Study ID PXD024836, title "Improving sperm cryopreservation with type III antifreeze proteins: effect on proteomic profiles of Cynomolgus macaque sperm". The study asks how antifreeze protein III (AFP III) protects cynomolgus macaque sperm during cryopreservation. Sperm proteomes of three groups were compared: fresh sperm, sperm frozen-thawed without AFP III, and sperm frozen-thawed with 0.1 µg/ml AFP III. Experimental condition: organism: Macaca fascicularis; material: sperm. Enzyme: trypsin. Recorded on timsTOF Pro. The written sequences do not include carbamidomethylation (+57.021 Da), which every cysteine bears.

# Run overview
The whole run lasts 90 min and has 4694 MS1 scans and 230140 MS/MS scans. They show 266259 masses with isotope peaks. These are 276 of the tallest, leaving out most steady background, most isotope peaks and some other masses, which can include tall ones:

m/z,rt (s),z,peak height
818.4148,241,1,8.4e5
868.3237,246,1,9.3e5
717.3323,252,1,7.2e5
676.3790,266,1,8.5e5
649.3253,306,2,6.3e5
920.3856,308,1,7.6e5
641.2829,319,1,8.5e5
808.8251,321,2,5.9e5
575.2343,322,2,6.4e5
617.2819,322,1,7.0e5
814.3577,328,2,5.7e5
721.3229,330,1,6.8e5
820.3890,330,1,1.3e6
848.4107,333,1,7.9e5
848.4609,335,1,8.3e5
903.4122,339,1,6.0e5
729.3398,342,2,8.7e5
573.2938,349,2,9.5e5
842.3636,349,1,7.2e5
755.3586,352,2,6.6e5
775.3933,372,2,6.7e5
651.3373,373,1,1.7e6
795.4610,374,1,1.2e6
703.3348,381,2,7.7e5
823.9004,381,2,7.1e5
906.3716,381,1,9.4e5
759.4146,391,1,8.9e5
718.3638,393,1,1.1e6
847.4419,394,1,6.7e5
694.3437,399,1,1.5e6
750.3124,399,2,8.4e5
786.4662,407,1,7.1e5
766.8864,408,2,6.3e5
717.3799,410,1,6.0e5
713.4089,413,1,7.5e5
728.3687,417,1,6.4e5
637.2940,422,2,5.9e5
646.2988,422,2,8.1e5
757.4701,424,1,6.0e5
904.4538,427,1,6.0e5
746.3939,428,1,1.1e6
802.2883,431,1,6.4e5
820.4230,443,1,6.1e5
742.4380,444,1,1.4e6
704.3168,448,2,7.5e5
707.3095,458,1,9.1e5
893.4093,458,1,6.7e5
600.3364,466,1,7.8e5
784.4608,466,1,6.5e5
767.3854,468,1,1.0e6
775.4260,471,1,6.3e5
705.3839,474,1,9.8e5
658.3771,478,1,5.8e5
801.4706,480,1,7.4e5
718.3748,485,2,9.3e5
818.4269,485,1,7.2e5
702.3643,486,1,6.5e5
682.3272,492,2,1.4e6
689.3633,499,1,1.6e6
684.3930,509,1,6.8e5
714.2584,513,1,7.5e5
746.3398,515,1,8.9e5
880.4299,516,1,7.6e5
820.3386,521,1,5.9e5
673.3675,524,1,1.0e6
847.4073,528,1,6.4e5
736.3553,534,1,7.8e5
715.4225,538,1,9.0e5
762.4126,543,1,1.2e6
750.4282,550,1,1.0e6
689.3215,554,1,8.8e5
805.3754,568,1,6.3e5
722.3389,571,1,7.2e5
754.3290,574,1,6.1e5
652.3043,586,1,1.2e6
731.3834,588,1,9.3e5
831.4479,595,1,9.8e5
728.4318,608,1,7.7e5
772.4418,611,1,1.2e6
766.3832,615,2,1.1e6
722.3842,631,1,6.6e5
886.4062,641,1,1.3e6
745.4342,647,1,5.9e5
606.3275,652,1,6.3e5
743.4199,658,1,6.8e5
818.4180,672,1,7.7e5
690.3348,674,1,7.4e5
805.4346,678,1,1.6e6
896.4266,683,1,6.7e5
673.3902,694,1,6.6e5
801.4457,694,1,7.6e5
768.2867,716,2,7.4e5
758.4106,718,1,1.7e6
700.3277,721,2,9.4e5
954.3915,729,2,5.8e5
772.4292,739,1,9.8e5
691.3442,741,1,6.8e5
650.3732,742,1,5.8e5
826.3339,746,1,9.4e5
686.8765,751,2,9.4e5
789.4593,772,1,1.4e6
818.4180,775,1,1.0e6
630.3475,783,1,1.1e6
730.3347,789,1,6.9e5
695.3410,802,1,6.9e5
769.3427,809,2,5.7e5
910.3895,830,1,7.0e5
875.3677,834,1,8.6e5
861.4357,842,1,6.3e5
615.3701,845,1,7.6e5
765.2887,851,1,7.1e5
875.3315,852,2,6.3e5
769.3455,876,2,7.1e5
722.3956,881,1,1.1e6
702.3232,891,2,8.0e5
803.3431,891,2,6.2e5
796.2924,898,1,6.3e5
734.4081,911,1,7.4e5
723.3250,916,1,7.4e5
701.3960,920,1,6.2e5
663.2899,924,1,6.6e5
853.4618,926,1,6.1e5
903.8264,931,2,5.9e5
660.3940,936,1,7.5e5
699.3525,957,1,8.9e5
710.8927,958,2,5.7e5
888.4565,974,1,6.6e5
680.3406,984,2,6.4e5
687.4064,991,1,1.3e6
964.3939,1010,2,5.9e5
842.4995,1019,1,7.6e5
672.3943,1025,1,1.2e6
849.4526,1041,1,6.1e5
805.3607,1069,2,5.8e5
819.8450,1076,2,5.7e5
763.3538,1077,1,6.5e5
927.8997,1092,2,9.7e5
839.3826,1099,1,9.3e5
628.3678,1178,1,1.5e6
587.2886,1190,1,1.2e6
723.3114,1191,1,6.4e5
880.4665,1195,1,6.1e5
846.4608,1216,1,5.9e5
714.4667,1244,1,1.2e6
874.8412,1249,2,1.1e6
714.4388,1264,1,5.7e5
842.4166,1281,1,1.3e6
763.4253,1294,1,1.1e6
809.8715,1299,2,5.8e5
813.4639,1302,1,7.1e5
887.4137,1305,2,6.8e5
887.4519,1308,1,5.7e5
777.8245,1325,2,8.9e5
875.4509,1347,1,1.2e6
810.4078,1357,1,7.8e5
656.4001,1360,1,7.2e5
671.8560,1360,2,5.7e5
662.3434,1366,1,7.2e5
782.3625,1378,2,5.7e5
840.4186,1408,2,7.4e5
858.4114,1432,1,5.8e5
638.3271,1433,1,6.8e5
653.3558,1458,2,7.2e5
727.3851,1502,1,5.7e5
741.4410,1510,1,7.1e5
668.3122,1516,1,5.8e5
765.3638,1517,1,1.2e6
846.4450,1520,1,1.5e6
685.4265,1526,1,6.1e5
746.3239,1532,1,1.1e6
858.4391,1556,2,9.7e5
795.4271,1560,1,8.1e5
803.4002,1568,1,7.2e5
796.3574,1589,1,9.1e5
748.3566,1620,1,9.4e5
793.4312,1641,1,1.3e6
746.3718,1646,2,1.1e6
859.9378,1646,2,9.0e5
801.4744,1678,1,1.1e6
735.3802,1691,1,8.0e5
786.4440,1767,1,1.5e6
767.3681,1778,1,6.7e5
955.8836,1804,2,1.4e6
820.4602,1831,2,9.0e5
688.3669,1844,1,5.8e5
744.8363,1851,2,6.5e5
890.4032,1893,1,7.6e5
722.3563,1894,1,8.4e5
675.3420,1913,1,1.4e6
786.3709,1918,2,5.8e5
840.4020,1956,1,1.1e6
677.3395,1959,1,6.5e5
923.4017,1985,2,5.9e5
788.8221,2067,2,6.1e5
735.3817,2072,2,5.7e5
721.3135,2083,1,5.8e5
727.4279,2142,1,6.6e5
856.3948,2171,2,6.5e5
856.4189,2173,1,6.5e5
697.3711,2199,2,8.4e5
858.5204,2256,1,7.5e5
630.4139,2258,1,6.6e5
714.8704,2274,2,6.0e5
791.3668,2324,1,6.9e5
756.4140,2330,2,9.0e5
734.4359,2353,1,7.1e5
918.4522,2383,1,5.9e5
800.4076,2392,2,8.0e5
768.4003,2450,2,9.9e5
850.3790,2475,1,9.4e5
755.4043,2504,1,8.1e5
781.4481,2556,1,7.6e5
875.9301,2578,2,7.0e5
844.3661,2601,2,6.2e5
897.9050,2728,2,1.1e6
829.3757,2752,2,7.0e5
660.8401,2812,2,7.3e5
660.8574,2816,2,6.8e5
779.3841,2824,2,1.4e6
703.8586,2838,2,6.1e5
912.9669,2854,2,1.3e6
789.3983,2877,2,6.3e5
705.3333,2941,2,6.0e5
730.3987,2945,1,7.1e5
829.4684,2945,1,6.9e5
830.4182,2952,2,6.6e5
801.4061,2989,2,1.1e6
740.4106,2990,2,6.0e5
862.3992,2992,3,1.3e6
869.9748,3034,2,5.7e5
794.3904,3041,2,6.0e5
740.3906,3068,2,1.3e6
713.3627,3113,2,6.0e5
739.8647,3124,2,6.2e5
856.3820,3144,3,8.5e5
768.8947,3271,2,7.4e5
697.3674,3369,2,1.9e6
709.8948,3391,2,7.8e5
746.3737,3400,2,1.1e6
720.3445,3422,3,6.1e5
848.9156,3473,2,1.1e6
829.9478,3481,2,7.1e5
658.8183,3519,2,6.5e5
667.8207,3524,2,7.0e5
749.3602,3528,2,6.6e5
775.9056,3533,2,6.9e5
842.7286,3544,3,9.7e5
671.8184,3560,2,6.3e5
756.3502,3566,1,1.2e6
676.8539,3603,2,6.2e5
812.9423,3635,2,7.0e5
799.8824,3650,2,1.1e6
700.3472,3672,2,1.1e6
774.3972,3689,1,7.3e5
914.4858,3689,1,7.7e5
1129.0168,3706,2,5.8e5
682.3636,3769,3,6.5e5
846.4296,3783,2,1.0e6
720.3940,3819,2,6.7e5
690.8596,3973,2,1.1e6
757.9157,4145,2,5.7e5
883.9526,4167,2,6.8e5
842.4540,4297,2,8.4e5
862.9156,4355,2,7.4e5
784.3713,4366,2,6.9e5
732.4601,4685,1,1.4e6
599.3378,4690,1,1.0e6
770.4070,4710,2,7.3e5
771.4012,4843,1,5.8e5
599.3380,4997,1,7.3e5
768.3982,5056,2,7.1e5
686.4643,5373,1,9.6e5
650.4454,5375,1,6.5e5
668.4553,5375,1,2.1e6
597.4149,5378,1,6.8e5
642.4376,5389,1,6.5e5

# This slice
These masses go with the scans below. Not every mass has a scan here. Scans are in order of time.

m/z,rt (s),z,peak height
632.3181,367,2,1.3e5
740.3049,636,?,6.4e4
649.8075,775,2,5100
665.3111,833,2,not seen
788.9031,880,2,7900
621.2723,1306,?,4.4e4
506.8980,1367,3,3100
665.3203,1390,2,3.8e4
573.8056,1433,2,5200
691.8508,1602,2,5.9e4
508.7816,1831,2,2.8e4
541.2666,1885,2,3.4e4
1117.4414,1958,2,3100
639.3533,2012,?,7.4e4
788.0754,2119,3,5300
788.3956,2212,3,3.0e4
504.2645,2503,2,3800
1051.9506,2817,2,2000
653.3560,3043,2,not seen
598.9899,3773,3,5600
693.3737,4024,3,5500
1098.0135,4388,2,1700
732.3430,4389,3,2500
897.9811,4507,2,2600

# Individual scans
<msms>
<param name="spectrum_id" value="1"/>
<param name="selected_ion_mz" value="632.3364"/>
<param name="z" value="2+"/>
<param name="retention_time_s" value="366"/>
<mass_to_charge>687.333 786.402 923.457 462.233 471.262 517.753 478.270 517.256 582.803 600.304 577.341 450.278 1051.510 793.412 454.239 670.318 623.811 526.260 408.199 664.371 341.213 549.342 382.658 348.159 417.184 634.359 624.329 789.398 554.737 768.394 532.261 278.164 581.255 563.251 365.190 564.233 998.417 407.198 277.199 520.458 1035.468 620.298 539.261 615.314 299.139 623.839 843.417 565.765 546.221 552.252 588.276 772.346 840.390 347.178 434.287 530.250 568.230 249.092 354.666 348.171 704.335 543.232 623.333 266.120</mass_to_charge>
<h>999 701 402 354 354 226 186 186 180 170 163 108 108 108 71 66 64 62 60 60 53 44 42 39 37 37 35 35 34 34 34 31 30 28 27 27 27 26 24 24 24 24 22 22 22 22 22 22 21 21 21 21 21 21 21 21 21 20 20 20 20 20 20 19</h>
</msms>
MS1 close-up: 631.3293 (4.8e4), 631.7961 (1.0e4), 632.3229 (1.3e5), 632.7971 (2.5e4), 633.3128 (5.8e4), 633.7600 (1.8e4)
Candidate: VLQHVSEPQAR
Certainty: almost certain, 99%
Fragment matches: 266.12 [internal QH] | 341.21 [b3] | 365.19 [internal QHV] | 450.28 [a4] | 454.24 [y4-NH3] | 462.23 [y8++] | 471.26 [y4] | 478.27 [b4] | 517.26 [y9-H2O++] | 517.75 [y9-NH3++] | 526.26 [y9++] | 549.34 [a5] | 577.34 [b5] | 582.80 [y10++] | 600.30 [y5] | 623.33 [prec-H2O++] | 623.84 [prec-H2O++ 13C] | 664.37 [b6] | 687.33 [y6] | 768.39 [y7-H2O] | 786.40 [y7] | 793.41 [b7] | 923.46 [y8] | 1051.51 [y9]

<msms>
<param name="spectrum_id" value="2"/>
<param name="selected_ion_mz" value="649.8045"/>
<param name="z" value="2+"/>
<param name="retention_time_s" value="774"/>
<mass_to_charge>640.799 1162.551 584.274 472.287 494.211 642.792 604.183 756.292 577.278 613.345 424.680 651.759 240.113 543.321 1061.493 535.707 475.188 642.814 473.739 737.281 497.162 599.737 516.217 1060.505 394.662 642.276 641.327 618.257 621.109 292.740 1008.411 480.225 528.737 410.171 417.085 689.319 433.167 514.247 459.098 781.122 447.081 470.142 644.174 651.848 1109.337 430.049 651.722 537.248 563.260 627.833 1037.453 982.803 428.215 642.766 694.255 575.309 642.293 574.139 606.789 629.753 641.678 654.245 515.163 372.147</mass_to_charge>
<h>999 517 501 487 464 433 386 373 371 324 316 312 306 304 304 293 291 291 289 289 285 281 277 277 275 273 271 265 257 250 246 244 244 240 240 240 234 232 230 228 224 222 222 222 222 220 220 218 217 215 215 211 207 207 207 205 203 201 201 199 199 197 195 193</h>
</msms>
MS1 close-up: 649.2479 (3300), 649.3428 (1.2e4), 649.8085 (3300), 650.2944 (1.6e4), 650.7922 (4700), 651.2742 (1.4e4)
Candidate: HTDCLEAPLSR
Certainty: about even, 55%
Fragment matches: 472.29 [y4] | 543.32 [y5] | 640.80 [prec-H2O++] | 756.29 [b6] | 1037.45 [b9] | 1060.51 [y9]

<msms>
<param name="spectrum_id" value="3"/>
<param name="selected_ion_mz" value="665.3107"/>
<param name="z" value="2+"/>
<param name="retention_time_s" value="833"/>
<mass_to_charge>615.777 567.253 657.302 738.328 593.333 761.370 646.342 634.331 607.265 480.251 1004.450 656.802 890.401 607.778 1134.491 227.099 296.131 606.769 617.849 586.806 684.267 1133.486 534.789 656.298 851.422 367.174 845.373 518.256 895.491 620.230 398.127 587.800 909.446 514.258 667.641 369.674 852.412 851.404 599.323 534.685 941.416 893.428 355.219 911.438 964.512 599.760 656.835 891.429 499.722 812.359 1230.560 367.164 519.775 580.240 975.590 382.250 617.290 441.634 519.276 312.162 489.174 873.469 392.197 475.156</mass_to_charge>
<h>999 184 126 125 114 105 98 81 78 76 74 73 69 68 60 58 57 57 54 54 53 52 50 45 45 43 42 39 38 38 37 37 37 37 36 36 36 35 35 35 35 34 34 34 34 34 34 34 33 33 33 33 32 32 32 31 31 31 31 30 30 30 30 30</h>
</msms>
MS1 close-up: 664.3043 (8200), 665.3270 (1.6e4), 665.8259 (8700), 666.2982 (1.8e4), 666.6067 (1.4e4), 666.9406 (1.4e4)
Candidate: VPENEDKVEDR
Certainty: almost certain, 99%
Fragment matches: 227.10 [internal PE] | 518.26 [y4] | 567.25 [y9++] | 606.77 [y10-H2O++] | 607.27 [y10-NH3++] | 615.78 [y10++] | 646.34 [y5] | 656.30 [prec-H2O++] | 656.80 [prec-NH3++] | 684.27 [b6] | 761.37 [y6] | 812.36 [b7] | 890.40 [y7] | 893.43 [b8-H2O] | 911.44 [b8] | 1004.45 [y8] | 1133.49 [y9] | 1134.49 [y9 13C] | 1230.56 [y10]

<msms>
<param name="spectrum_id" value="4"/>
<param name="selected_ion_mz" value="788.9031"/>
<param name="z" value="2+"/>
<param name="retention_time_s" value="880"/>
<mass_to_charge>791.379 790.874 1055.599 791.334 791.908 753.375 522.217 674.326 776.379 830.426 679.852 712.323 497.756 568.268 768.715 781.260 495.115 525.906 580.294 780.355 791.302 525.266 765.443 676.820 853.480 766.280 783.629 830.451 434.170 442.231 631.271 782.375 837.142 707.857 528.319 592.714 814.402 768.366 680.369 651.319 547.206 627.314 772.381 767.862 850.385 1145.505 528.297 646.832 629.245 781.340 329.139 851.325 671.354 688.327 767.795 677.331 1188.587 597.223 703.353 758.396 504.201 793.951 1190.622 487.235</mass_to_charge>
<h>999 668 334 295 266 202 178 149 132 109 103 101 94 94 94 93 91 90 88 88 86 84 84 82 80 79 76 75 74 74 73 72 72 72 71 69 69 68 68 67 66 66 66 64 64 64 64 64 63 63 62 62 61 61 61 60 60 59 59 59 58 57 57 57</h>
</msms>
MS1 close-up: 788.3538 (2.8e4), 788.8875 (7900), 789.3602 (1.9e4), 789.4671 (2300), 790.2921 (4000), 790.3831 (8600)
Candidate: AFTSDPKPTIEVSGK
Certainty: about even, 40%
Fragment matches: 504.20 [b5-H2O] | 522.22 [b5] | 671.35 [y13-NH3++] | 679.85 [y13++] | 830.45 [y8] | 1055.60 [y10]

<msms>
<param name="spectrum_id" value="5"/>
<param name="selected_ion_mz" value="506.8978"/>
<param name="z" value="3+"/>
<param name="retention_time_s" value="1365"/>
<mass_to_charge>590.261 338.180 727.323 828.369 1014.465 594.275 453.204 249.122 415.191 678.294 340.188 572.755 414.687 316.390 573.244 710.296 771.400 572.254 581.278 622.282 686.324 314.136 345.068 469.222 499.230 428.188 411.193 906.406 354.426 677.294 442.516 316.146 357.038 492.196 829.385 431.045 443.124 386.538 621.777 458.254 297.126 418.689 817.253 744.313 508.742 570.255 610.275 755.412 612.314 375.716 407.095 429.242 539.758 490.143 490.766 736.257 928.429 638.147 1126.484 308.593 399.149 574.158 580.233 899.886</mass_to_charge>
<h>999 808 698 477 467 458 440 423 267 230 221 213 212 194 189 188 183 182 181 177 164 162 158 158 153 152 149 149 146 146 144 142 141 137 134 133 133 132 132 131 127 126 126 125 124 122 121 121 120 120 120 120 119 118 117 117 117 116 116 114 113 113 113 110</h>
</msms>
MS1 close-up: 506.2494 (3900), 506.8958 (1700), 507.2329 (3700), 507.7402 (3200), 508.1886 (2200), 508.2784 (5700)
Candidate: FEVESVTHHDYR
Certainty: almost certain, 99%
Fragment matches: 249.12 [a2] | 316.15 [internal VES] | 338.18 [y2] | 414.69 [y6++] | 453.20 [y3] | 499.23 [y8-NH3++] | 572.25 [y9++] | 572.76 [y9++ 13C] | 573.24 [y4-NH3] | 590.26 [y4] | 677.29 [y11-H2O++] | 686.32 [y11++] | 710.30 [y5-NH3] | 727.32 [y5] | 828.37 [y6] | 1014.47 [y8] | 1126.48 [y9-NH3]

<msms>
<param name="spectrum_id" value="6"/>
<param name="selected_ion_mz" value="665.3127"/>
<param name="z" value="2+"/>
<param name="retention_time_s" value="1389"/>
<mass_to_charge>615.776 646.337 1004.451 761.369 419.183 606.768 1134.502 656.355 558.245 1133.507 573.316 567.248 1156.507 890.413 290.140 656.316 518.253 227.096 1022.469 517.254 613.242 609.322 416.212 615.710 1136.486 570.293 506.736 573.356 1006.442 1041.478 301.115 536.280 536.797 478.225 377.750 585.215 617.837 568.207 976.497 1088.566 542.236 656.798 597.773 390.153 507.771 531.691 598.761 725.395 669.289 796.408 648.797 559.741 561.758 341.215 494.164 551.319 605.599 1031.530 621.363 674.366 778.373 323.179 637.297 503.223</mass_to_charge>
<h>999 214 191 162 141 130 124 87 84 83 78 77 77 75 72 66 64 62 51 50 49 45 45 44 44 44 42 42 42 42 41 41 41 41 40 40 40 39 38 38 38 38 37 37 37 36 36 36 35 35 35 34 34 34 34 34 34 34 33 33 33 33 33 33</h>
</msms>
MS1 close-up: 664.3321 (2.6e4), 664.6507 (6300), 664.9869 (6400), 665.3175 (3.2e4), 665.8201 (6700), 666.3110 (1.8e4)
Same precursor as scan 3, but 9 min later. Recurring here: that scan's y4, y5, y6, y7, y8, y9, y9++ and y10++.
Candidate: VPENEDKVEDR
Certainty: almost certain, 99%
Fragment matches: 290.14 [y2] | 419.18 [y3] | 518.25 [y4] | 558.25 [y9-H2O++] | 567.25 [y9++] | 606.77 [y10-H2O++] | 615.78 [y10++] | 646.34 [y5] | 656.80 [prec-NH3++] | 761.37 [y6] | 890.41 [y7] | 1004.45 [y8] | 1022.47 [b9-H2O] | 1133.51 [y9]

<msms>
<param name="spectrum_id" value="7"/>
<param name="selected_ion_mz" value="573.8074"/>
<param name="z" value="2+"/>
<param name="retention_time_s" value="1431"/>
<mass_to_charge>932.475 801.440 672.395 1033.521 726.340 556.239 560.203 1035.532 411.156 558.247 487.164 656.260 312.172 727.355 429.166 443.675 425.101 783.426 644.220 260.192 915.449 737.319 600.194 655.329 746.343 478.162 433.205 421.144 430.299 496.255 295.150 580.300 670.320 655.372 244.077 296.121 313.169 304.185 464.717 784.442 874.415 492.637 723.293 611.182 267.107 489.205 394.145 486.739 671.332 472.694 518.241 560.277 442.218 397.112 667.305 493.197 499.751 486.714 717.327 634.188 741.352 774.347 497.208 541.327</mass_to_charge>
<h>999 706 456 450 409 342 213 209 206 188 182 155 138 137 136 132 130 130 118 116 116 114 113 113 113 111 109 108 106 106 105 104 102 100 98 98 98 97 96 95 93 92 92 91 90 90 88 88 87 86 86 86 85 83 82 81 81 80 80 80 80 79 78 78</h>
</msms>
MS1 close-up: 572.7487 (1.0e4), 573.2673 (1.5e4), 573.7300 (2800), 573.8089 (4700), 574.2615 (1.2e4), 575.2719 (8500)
Candidate: ITMENQGILK
Certainty: almost certain, 99%
Fragment matches: 260.19 [y2] | 429.17 [internal ENQG] | 430.30 [y4] | 541.33 [y5-NH3] | 655.37 [y6-NH3] | 672.40 [y6] | 717.33 [b6] | 746.34 [a7] | 774.35 [b7] | 783.43 [y7-H2O] | 801.44 [y7] | 915.45 [y8-NH3] | 932.48 [y8] | 1033.52 [y9]

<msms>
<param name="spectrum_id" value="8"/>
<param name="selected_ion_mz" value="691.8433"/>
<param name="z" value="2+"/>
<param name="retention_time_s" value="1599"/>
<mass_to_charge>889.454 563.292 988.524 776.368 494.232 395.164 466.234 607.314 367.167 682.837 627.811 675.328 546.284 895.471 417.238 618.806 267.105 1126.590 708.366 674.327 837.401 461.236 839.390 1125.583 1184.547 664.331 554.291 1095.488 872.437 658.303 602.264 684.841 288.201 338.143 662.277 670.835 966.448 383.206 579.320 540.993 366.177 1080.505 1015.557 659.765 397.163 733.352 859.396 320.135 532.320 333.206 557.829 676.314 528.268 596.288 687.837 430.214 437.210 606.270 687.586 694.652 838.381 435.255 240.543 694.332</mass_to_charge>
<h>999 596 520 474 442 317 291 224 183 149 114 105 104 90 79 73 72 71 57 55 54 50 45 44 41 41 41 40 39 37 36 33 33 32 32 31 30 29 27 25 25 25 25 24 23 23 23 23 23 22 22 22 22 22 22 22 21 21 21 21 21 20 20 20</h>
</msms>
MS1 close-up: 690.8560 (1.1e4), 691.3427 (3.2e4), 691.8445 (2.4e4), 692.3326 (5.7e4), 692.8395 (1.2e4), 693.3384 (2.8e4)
Candidate: GAEHVITEEELR
Certainty: almost certain, 99%
Fragment matches: 267.11 [internal EH] | 288.20 [y2] | 320.14 [internal AEH-H2O] | 338.14 [internal AEH] | 366.18 [internal EHV] | 367.17 [a4] | 395.16 [b4] | 417.24 [y3] | 437.21 [internal AEHV] | 466.23 [a5] | 494.23 [b5] | 528.27 [y4-H2O] | 546.28 [y4] | 554.29 [y9-H2O++] | 563.29 [y9++] | 579.32 [a6] | 607.31 [b6] | 618.81 [y10-H2O++] | 627.81 [y10++] | 658.30 [y5-NH3] | 675.33 [y5] | 682.84 [prec-H2O++] | 708.37 [b7] | 776.37 [y6] | 837.40 [b8] | 872.44 [y7-NH3] | 889.45 [y7] | 966.45 [b9] | 988.52 [y8] | 1095.49 [b10] | 1125.58 [y9]

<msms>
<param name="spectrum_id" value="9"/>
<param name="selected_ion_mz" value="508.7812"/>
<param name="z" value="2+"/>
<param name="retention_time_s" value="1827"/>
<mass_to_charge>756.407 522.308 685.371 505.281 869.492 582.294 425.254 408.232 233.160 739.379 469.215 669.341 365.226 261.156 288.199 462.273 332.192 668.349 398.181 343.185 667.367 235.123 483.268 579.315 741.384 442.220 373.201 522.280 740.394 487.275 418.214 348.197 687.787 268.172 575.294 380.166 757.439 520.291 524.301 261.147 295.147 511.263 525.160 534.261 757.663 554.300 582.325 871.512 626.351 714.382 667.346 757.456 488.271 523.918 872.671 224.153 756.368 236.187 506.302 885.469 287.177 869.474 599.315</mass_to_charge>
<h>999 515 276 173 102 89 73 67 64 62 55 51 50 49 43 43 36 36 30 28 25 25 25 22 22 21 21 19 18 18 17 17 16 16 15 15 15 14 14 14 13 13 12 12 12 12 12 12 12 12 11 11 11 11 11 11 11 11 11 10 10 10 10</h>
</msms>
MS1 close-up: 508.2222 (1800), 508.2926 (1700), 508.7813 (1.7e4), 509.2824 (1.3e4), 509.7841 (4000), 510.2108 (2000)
Candidate: FIAYPHLR
Certainty: almost certain, 99%
Fragment matches: 233.16 [a2] | 261.16 [b2] | 288.20 [y2] | 332.19 [b3] | 343.19 [y5++] | 348.20 [internal PHL] | 408.23 [y3-NH3] | 425.25 [y3] | 469.22 [internal AYPH] | 505.28 [y4-NH3] | 511.26 [internal YPHL] | 522.31 [y4] | 668.35 [y5-NH3] | 685.37 [y5] | 739.38 [y6-NH3] | 756.41 [y6] | 869.49 [y7]

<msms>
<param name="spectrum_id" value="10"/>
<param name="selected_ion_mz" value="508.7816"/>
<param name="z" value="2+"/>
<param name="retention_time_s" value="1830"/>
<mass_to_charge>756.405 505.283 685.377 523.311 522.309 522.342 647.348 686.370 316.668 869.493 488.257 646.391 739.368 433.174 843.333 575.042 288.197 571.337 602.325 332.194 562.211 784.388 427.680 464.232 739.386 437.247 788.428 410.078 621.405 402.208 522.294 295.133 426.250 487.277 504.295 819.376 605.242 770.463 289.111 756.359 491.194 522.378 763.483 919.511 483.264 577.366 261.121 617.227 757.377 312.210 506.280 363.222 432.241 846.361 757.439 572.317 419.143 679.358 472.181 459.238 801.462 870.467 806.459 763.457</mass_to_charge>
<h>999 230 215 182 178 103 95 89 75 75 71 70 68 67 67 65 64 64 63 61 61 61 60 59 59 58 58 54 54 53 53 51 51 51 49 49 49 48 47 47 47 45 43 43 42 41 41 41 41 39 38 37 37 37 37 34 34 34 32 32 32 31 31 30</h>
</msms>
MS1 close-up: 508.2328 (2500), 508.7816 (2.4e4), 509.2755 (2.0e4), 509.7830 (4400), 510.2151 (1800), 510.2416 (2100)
The same precursor as scan 9 and at about the same time. The peaks in common include scan 9's b3, y2, y4, y5, y6 and y7.
Candidate: FIAYPHLR
Certainty: almost certain, 99%
Fragment matches: 288.20 [y2] | 332.19 [b3] | 505.28 [y4-NH3] | 522.31 [y4] | 685.38 [y5] | 739.39 [y6-NH3] | 756.41 [y6] | 869.49 [y7]

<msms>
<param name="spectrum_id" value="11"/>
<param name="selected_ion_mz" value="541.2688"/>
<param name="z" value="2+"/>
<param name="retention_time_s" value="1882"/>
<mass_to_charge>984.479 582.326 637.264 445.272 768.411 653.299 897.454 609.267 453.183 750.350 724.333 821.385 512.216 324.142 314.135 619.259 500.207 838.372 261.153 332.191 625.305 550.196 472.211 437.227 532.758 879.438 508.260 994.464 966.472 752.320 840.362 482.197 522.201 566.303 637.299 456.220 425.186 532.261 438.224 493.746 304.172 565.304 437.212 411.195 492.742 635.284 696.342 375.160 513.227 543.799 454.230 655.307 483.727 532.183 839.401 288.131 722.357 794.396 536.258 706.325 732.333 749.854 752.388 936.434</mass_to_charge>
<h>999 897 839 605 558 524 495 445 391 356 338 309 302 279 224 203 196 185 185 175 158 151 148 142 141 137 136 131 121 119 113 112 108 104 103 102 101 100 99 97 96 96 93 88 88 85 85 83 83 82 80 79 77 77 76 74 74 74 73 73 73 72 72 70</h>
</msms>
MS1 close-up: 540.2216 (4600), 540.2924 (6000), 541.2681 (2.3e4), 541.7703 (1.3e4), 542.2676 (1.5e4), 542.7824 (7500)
Candidate: PSEWHIANK
Certainty: almost certain, 99%
Fragment matches: 261.15 [y2] | 314.14 [b3] | 324.14 [internal WH] | 332.19 [y3] | 411.20 [b7++] | 437.23 [internal WHI] | 445.27 [y4] | 453.18 [internal EWH] | 472.21 [a4] | 482.20 [b4-H2O] | 492.74 [y8++] | 500.21 [b4] | 508.26 [internal WHIA] | 532.26 [prec-H2O++] | 532.76 [prec-NH3++] | 565.30 [y5-NH3] | 582.33 [y5] | 619.26 [b5-H2O] | 637.26 [b5] | 722.36 [a6] | 732.33 [b6-H2O] | 750.35 [b6] | 768.41 [y6] | 821.39 [b7] | 879.44 [y7-H2O] | 897.45 [y7] | 966.47 [y8-H2O] | 984.48 [y8]

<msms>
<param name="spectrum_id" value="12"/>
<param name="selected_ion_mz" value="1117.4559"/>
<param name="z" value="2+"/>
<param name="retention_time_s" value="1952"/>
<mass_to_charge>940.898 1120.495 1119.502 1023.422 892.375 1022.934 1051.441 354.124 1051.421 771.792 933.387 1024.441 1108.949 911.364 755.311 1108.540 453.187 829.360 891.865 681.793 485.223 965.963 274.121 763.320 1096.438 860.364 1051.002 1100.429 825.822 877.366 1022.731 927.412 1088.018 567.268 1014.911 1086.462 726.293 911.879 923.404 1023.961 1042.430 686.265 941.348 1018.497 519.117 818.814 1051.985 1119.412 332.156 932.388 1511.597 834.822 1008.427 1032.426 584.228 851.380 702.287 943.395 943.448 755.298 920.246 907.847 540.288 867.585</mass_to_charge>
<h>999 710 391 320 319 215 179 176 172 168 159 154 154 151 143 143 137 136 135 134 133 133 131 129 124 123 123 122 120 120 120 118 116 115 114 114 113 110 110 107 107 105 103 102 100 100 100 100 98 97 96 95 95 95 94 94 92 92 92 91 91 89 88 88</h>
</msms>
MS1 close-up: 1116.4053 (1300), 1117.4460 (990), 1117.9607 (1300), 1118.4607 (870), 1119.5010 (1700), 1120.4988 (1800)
Candidate: unassigned

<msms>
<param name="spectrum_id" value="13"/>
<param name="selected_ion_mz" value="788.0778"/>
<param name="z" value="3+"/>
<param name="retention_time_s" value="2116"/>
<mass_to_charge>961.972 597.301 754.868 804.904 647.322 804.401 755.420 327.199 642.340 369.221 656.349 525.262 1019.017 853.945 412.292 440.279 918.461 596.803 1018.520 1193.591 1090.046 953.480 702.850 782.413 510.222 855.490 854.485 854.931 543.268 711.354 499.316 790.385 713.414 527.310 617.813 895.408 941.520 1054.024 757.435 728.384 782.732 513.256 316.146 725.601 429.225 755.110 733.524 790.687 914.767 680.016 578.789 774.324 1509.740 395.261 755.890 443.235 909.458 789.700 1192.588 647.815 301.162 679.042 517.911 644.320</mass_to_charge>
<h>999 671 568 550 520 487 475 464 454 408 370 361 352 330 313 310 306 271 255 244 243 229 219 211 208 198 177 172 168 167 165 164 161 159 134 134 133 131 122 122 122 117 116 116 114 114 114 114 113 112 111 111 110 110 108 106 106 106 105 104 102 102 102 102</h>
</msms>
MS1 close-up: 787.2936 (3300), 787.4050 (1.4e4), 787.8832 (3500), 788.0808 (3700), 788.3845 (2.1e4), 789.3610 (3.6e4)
Candidate: LAAAISEVVSQTPASTTHTGAPPR
Certainty: highly likely, 90%
Fragment matches: 316.15 [internal SEV] | 327.20 [b4] | 369.22 [y3] | 440.28 [b5] | 499.32 [a6] | 527.31 [b6] | 596.80 [y12++] | 647.32 [y13++] | 656.35 [b7] | 702.85 [y14-NH3++] | 711.35 [y14++] | 754.87 [y15++] | 755.42 [b8] | 782.41 [prec-NH3+++] | 804.40 [y16++] | 804.90 [y16++ 13C] | 853.95 [y17++] | 854.49 [b9] | 909.46 [y18-H2O++] | 918.46 [y18++] | 941.52 [b10] | 953.48 [b20-NH3++] | 961.97 [y19++] | 1018.52 [y20++] | 1019.02 [y20++ 13C] | 1054.02 [y21++] | 1192.59 [y12] | 1509.74 [b16-NH3]

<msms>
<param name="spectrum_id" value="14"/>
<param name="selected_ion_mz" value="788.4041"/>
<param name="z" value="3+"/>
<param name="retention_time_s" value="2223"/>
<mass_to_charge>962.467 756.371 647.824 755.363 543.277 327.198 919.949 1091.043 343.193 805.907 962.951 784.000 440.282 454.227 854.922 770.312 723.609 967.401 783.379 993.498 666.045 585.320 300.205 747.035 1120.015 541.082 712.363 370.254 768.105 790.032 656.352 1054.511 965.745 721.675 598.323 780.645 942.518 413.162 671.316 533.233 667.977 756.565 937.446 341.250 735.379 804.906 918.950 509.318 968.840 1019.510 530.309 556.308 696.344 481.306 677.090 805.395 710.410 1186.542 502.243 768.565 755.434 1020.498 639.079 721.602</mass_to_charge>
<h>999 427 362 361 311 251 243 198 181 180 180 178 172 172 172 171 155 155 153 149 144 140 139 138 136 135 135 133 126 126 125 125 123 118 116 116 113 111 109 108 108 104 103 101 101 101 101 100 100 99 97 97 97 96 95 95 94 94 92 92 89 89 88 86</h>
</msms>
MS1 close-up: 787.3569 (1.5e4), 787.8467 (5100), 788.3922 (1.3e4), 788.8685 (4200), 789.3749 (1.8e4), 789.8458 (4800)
Compared with scan 13, the neutral mass is about 0.98 Da heavier. The peaks in common include that scan's b4, b5, b7 and b8. Moved by the same mass, divided by the ion's charge: that scan's y15++ to 755.36, y16++ to 804.91, y18++ to 918.95, y21++ to 1054.51.
Candidate: LAAAISEVVSQ(deam)TPASTTHTGAPPR
Certainty: more likely than not, 75%
Fragment matches: 327.20 [b4] | 343.19 [internal AAIS] | 440.28 [b5] | 598.32 [y6] | 656.35 [b7] | 735.38 [y7] | 755.36 [y15++] | 755.43 [b8] | 804.91 [y16++] | 918.95 [y18++] | 962.47 [b20++] | 1054.51 [y21++]

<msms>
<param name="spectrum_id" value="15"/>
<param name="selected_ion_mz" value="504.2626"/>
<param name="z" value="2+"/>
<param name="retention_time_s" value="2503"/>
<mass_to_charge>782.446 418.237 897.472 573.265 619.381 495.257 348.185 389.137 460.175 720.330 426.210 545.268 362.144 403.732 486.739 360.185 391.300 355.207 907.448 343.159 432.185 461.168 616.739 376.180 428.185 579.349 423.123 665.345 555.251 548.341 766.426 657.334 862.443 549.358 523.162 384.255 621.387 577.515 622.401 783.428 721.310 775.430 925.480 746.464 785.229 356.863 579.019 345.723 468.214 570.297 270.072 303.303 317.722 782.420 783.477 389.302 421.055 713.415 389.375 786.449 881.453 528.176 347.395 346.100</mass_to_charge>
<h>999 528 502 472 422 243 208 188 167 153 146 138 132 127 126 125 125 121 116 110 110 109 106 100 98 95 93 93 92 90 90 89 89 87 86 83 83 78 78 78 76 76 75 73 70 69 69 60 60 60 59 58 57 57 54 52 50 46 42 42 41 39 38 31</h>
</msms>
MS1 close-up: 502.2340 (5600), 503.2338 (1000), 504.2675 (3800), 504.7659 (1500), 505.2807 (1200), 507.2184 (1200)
Candidate: QD(-h2o)YALFLR
Certainty: more likely than not, 65%
Fragment matches: 348.19 [internal YAL] | 389.14 [b3] | 418.24 [y3-NH3] | 432.19 [a4] | 460.18 [b4] | 495.26 [prec-H2O++] | 545.27 [a5] | 548.34 [y4] | 555.25 [b5-H2O] | 573.27 [b5] | 619.38 [y5] | 720.33 [b6] | 782.45 [y6] | 862.44 [y7-NH3]

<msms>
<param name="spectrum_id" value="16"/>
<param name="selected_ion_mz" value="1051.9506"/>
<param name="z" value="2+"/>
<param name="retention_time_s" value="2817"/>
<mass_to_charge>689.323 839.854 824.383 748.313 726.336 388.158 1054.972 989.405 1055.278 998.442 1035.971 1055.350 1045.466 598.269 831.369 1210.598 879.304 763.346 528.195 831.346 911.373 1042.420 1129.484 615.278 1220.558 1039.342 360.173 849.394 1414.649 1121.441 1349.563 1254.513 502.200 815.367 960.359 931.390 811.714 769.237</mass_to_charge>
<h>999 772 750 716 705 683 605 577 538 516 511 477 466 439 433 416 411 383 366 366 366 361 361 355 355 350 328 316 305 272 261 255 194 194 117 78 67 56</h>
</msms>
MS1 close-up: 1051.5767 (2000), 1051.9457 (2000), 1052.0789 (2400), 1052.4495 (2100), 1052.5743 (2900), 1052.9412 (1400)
Candidate: INCNIFSYDYSGYGASSGK
Certainty: about even, 60%
Fragment matches: 360.17 [a3] | 388.16 [b3] | 502.20 [b4] | 598.27 [b5-NH3] | 615.28 [b5] | 726.34 [y8] | 831.37 [b7-H2O] | 849.39 [b7] | 1254.51 [y12]

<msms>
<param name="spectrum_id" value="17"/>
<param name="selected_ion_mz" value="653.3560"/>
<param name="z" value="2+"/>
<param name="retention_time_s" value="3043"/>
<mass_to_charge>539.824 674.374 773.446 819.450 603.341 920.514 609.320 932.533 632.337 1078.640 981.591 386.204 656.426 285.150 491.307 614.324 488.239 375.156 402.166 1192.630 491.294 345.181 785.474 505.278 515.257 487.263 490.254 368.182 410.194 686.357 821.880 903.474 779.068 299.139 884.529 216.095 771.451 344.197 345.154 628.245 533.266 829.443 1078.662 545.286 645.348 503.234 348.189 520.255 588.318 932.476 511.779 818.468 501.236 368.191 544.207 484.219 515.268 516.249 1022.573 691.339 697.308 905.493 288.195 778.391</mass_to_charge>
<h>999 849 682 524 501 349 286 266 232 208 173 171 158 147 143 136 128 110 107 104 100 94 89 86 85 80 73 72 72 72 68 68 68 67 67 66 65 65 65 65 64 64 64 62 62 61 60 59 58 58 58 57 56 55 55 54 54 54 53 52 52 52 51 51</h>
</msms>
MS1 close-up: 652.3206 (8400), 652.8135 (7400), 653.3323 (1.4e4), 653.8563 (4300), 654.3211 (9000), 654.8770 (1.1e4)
Candidate: LGNTFVALSDLR
Certainty: almost certain, 99%
Fragment matches: 285.15 [b3] | 348.19 [internal TFV] | 368.19 [b4-H2O] | 386.20 [b4] | 490.25 [y4] | 515.26 [b5-H2O] | 516.25 [b5-NH3] | 533.27 [b5] | 603.34 [y5] | 614.32 [b6-H2O] | 632.34 [b6] | 674.37 [y6] | 686.36 [b7-NH3] | 773.45 [y7] | 903.47 [b9] | 920.51 [y8] | 1192.63 [y11]

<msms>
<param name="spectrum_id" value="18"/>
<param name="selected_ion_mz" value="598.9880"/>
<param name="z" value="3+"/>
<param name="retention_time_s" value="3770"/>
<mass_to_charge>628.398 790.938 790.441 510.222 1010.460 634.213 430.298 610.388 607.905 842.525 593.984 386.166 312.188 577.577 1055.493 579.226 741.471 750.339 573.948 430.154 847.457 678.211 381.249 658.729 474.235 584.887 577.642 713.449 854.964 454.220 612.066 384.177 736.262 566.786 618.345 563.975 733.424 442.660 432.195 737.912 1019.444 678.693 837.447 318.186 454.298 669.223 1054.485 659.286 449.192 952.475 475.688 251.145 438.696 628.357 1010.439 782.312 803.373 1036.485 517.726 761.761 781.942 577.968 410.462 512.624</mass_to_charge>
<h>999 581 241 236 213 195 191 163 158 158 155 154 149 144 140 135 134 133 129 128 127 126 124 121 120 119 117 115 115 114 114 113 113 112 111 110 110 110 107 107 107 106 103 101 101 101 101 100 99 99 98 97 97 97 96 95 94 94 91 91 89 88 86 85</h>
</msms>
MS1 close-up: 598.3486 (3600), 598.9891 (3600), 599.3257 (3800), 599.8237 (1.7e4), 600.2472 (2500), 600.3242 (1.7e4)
Candidate: SQDVLHSWTIPTLGLK
Certainty: highly likely, 90%
Fragment matches: 312.19 [internal TIP] | 430.30 [y4] | 610.39 [y6-H2O] | 618.35 [y11-NH3++] | 628.40 [y6] | 750.34 [b7-NH3] | 790.44 [y14++] | 842.53 [y8] | 1036.49 [b9-H2O] | 1054.49 [b9]

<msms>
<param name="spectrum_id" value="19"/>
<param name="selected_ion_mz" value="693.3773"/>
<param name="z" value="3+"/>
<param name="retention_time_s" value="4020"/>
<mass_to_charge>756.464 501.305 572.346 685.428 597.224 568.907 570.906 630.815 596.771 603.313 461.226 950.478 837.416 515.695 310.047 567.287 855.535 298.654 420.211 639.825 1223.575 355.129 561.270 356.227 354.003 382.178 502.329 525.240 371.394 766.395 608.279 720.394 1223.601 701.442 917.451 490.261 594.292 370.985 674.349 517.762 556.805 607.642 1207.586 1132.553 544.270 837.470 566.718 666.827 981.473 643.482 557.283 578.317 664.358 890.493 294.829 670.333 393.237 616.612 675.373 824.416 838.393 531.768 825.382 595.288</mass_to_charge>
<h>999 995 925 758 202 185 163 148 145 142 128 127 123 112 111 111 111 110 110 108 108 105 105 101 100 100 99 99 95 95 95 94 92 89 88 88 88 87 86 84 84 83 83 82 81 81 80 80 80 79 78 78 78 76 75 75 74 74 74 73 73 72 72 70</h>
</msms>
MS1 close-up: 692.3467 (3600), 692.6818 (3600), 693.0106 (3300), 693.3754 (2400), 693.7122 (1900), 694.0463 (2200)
Candidate: DKPVYYALEGSVAIAGAVVR
Certainty: highly likely, 90%
Fragment matches: 356.23 [y3-NH3] | 501.31 [y5] | 531.77 [b9-NH3++] | 572.35 [y6] | 603.31 [b5] | 685.43 [y7] | 756.46 [y8] | 837.42 [b7] | 855.54 [y9] | 950.48 [b8] | 1223.60 [b11]

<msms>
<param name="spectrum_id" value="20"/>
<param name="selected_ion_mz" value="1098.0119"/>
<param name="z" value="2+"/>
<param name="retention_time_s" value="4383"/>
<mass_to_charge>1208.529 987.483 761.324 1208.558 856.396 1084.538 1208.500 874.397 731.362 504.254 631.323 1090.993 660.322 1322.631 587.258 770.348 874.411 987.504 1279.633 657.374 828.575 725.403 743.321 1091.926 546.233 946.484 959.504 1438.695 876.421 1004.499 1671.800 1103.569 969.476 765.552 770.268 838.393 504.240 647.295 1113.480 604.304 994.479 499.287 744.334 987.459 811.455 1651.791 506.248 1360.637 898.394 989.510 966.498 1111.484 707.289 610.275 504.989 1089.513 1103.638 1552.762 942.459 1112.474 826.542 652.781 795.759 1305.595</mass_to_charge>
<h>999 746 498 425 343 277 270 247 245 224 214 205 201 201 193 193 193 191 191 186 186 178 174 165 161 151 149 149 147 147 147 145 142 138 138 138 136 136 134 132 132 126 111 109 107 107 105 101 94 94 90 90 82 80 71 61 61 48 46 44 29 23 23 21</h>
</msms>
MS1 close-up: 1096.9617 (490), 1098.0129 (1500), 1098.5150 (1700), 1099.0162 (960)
Candidate: SQDTITDLLPNVCSFPMEK
Certainty: more likely than not, 80%
Fragment matches: 504.25 [y4] | 743.32 [b7-H2O] | 761.32 [b7] | 856.40 [b8-H2O] | 874.41 [b8] | 898.39 [y7] | 959.50 [a9] | 969.48 [b9-H2O] | 987.50 [b9] | 1084.54 [b10] | 1089.51 [prec-NH3++] | 1111.48 [y9] | 1208.56 [y10] | 1279.63 [b12-H2O]

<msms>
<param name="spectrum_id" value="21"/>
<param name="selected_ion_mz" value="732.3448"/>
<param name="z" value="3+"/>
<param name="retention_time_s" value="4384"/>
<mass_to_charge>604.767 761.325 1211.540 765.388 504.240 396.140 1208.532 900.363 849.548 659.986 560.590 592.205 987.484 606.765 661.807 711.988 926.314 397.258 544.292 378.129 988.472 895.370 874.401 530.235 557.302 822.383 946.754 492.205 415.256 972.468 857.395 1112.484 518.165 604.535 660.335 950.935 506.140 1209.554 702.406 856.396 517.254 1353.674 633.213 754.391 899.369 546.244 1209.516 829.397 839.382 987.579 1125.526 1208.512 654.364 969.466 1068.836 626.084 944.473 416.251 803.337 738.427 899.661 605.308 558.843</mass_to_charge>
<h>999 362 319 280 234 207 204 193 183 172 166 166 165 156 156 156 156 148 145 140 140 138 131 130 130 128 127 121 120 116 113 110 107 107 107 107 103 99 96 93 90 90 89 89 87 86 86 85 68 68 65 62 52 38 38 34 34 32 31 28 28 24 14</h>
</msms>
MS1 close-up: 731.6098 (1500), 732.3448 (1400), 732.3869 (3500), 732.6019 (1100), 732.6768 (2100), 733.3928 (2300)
Candidate: SQDTITDLLPNVCSFPMEK
Certainty: about even, 60%
Fragment matches: 504.24 [y4] | 604.77 [y10++] | 761.33 [b7] | 856.40 [b8-H2O] | 874.40 [b8] | 969.47 [b9-H2O] | 987.48 [b9] | 1208.53 [y10]

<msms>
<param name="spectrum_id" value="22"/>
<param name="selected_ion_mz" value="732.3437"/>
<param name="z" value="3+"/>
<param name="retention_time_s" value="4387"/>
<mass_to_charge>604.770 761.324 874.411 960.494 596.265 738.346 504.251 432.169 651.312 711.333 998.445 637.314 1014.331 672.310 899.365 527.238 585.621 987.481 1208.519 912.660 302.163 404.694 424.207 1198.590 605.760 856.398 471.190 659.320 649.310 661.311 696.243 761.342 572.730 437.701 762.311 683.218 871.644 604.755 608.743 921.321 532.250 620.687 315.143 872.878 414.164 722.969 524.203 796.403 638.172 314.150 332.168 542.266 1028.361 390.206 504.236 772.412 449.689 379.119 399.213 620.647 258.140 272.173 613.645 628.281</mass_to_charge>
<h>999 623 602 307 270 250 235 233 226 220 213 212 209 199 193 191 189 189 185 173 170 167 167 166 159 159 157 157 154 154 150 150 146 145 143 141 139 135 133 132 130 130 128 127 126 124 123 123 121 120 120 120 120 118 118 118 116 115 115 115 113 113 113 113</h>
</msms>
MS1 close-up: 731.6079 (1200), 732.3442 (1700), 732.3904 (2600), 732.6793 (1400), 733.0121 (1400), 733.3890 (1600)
Candidate: SQDTITDLLPNVCSFPMEK
Certainty: almost certain, 99%
Fragment matches: 258.14 [y2-H2O] | 414.16 [b4-H2O] | 432.17 [b4] | 449.69 [y7++] | 504.25 [y4] | 527.24 [b5-H2O] | 596.27 [y10-NH3++] | 604.77 [y10++] | 628.28 [b6-H2O] | 651.31 [y5] | 661.31 [y11++] | 738.35 [y6] | 761.32 [b7] | 856.40 [b8-H2O] | 874.41 [b8] | 987.48 [b9] | 1198.59 [b11] | 1208.52 [y10]

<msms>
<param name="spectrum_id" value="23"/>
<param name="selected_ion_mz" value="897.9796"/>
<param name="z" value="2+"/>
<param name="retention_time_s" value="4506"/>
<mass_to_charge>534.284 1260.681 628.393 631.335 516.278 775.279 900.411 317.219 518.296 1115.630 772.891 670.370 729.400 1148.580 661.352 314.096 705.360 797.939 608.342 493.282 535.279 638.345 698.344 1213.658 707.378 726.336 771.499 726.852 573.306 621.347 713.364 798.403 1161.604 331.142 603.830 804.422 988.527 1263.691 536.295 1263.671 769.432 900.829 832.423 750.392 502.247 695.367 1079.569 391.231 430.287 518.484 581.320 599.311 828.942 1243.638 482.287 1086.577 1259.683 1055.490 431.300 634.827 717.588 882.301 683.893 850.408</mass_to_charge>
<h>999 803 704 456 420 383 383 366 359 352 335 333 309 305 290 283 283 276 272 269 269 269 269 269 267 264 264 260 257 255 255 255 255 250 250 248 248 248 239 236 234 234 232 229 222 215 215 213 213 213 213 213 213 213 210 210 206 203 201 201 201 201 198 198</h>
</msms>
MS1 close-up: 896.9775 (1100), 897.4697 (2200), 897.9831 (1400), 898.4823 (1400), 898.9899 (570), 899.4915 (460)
Candidate: none found

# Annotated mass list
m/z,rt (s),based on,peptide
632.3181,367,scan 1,VLQHVSEPQAR
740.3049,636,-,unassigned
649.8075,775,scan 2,HTDCLEAPLSR (uncertain)
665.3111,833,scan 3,VPENEDKVEDR
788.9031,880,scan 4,AFTSDPKPTIEVSGK (only a guess)
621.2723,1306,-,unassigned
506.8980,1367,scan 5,FEVESVTHHDYR
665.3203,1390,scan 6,VPENEDKVEDR
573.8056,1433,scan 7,ITMENQGILK
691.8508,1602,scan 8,GAEHVITEEELR
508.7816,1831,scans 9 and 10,FIAYPHLR
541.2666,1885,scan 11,PSEWHIANK
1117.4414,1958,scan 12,unassigned
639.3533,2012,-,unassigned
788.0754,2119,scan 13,LAAAISEVVSQTPASTTHTGAPPR
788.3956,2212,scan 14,LAAAISEVVSQ(deam)TPASTTHTGAPPR (uncertain)
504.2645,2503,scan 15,QD(-h2o)YALFLR (uncertain)
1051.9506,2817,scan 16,INCNIFSYDYSGYGASSGK (uncertain)
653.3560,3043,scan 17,LGNTFVALSDLR
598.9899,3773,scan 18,SQDVLHSWTIPTLGLK
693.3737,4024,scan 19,DKPVYYALEGSVAIAGAVVR
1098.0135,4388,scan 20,SQDTITDLLPNVCSFPMEK (uncertain)
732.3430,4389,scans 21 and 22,SQDTITDLLPNVCSFPMEK
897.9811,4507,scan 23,unassigned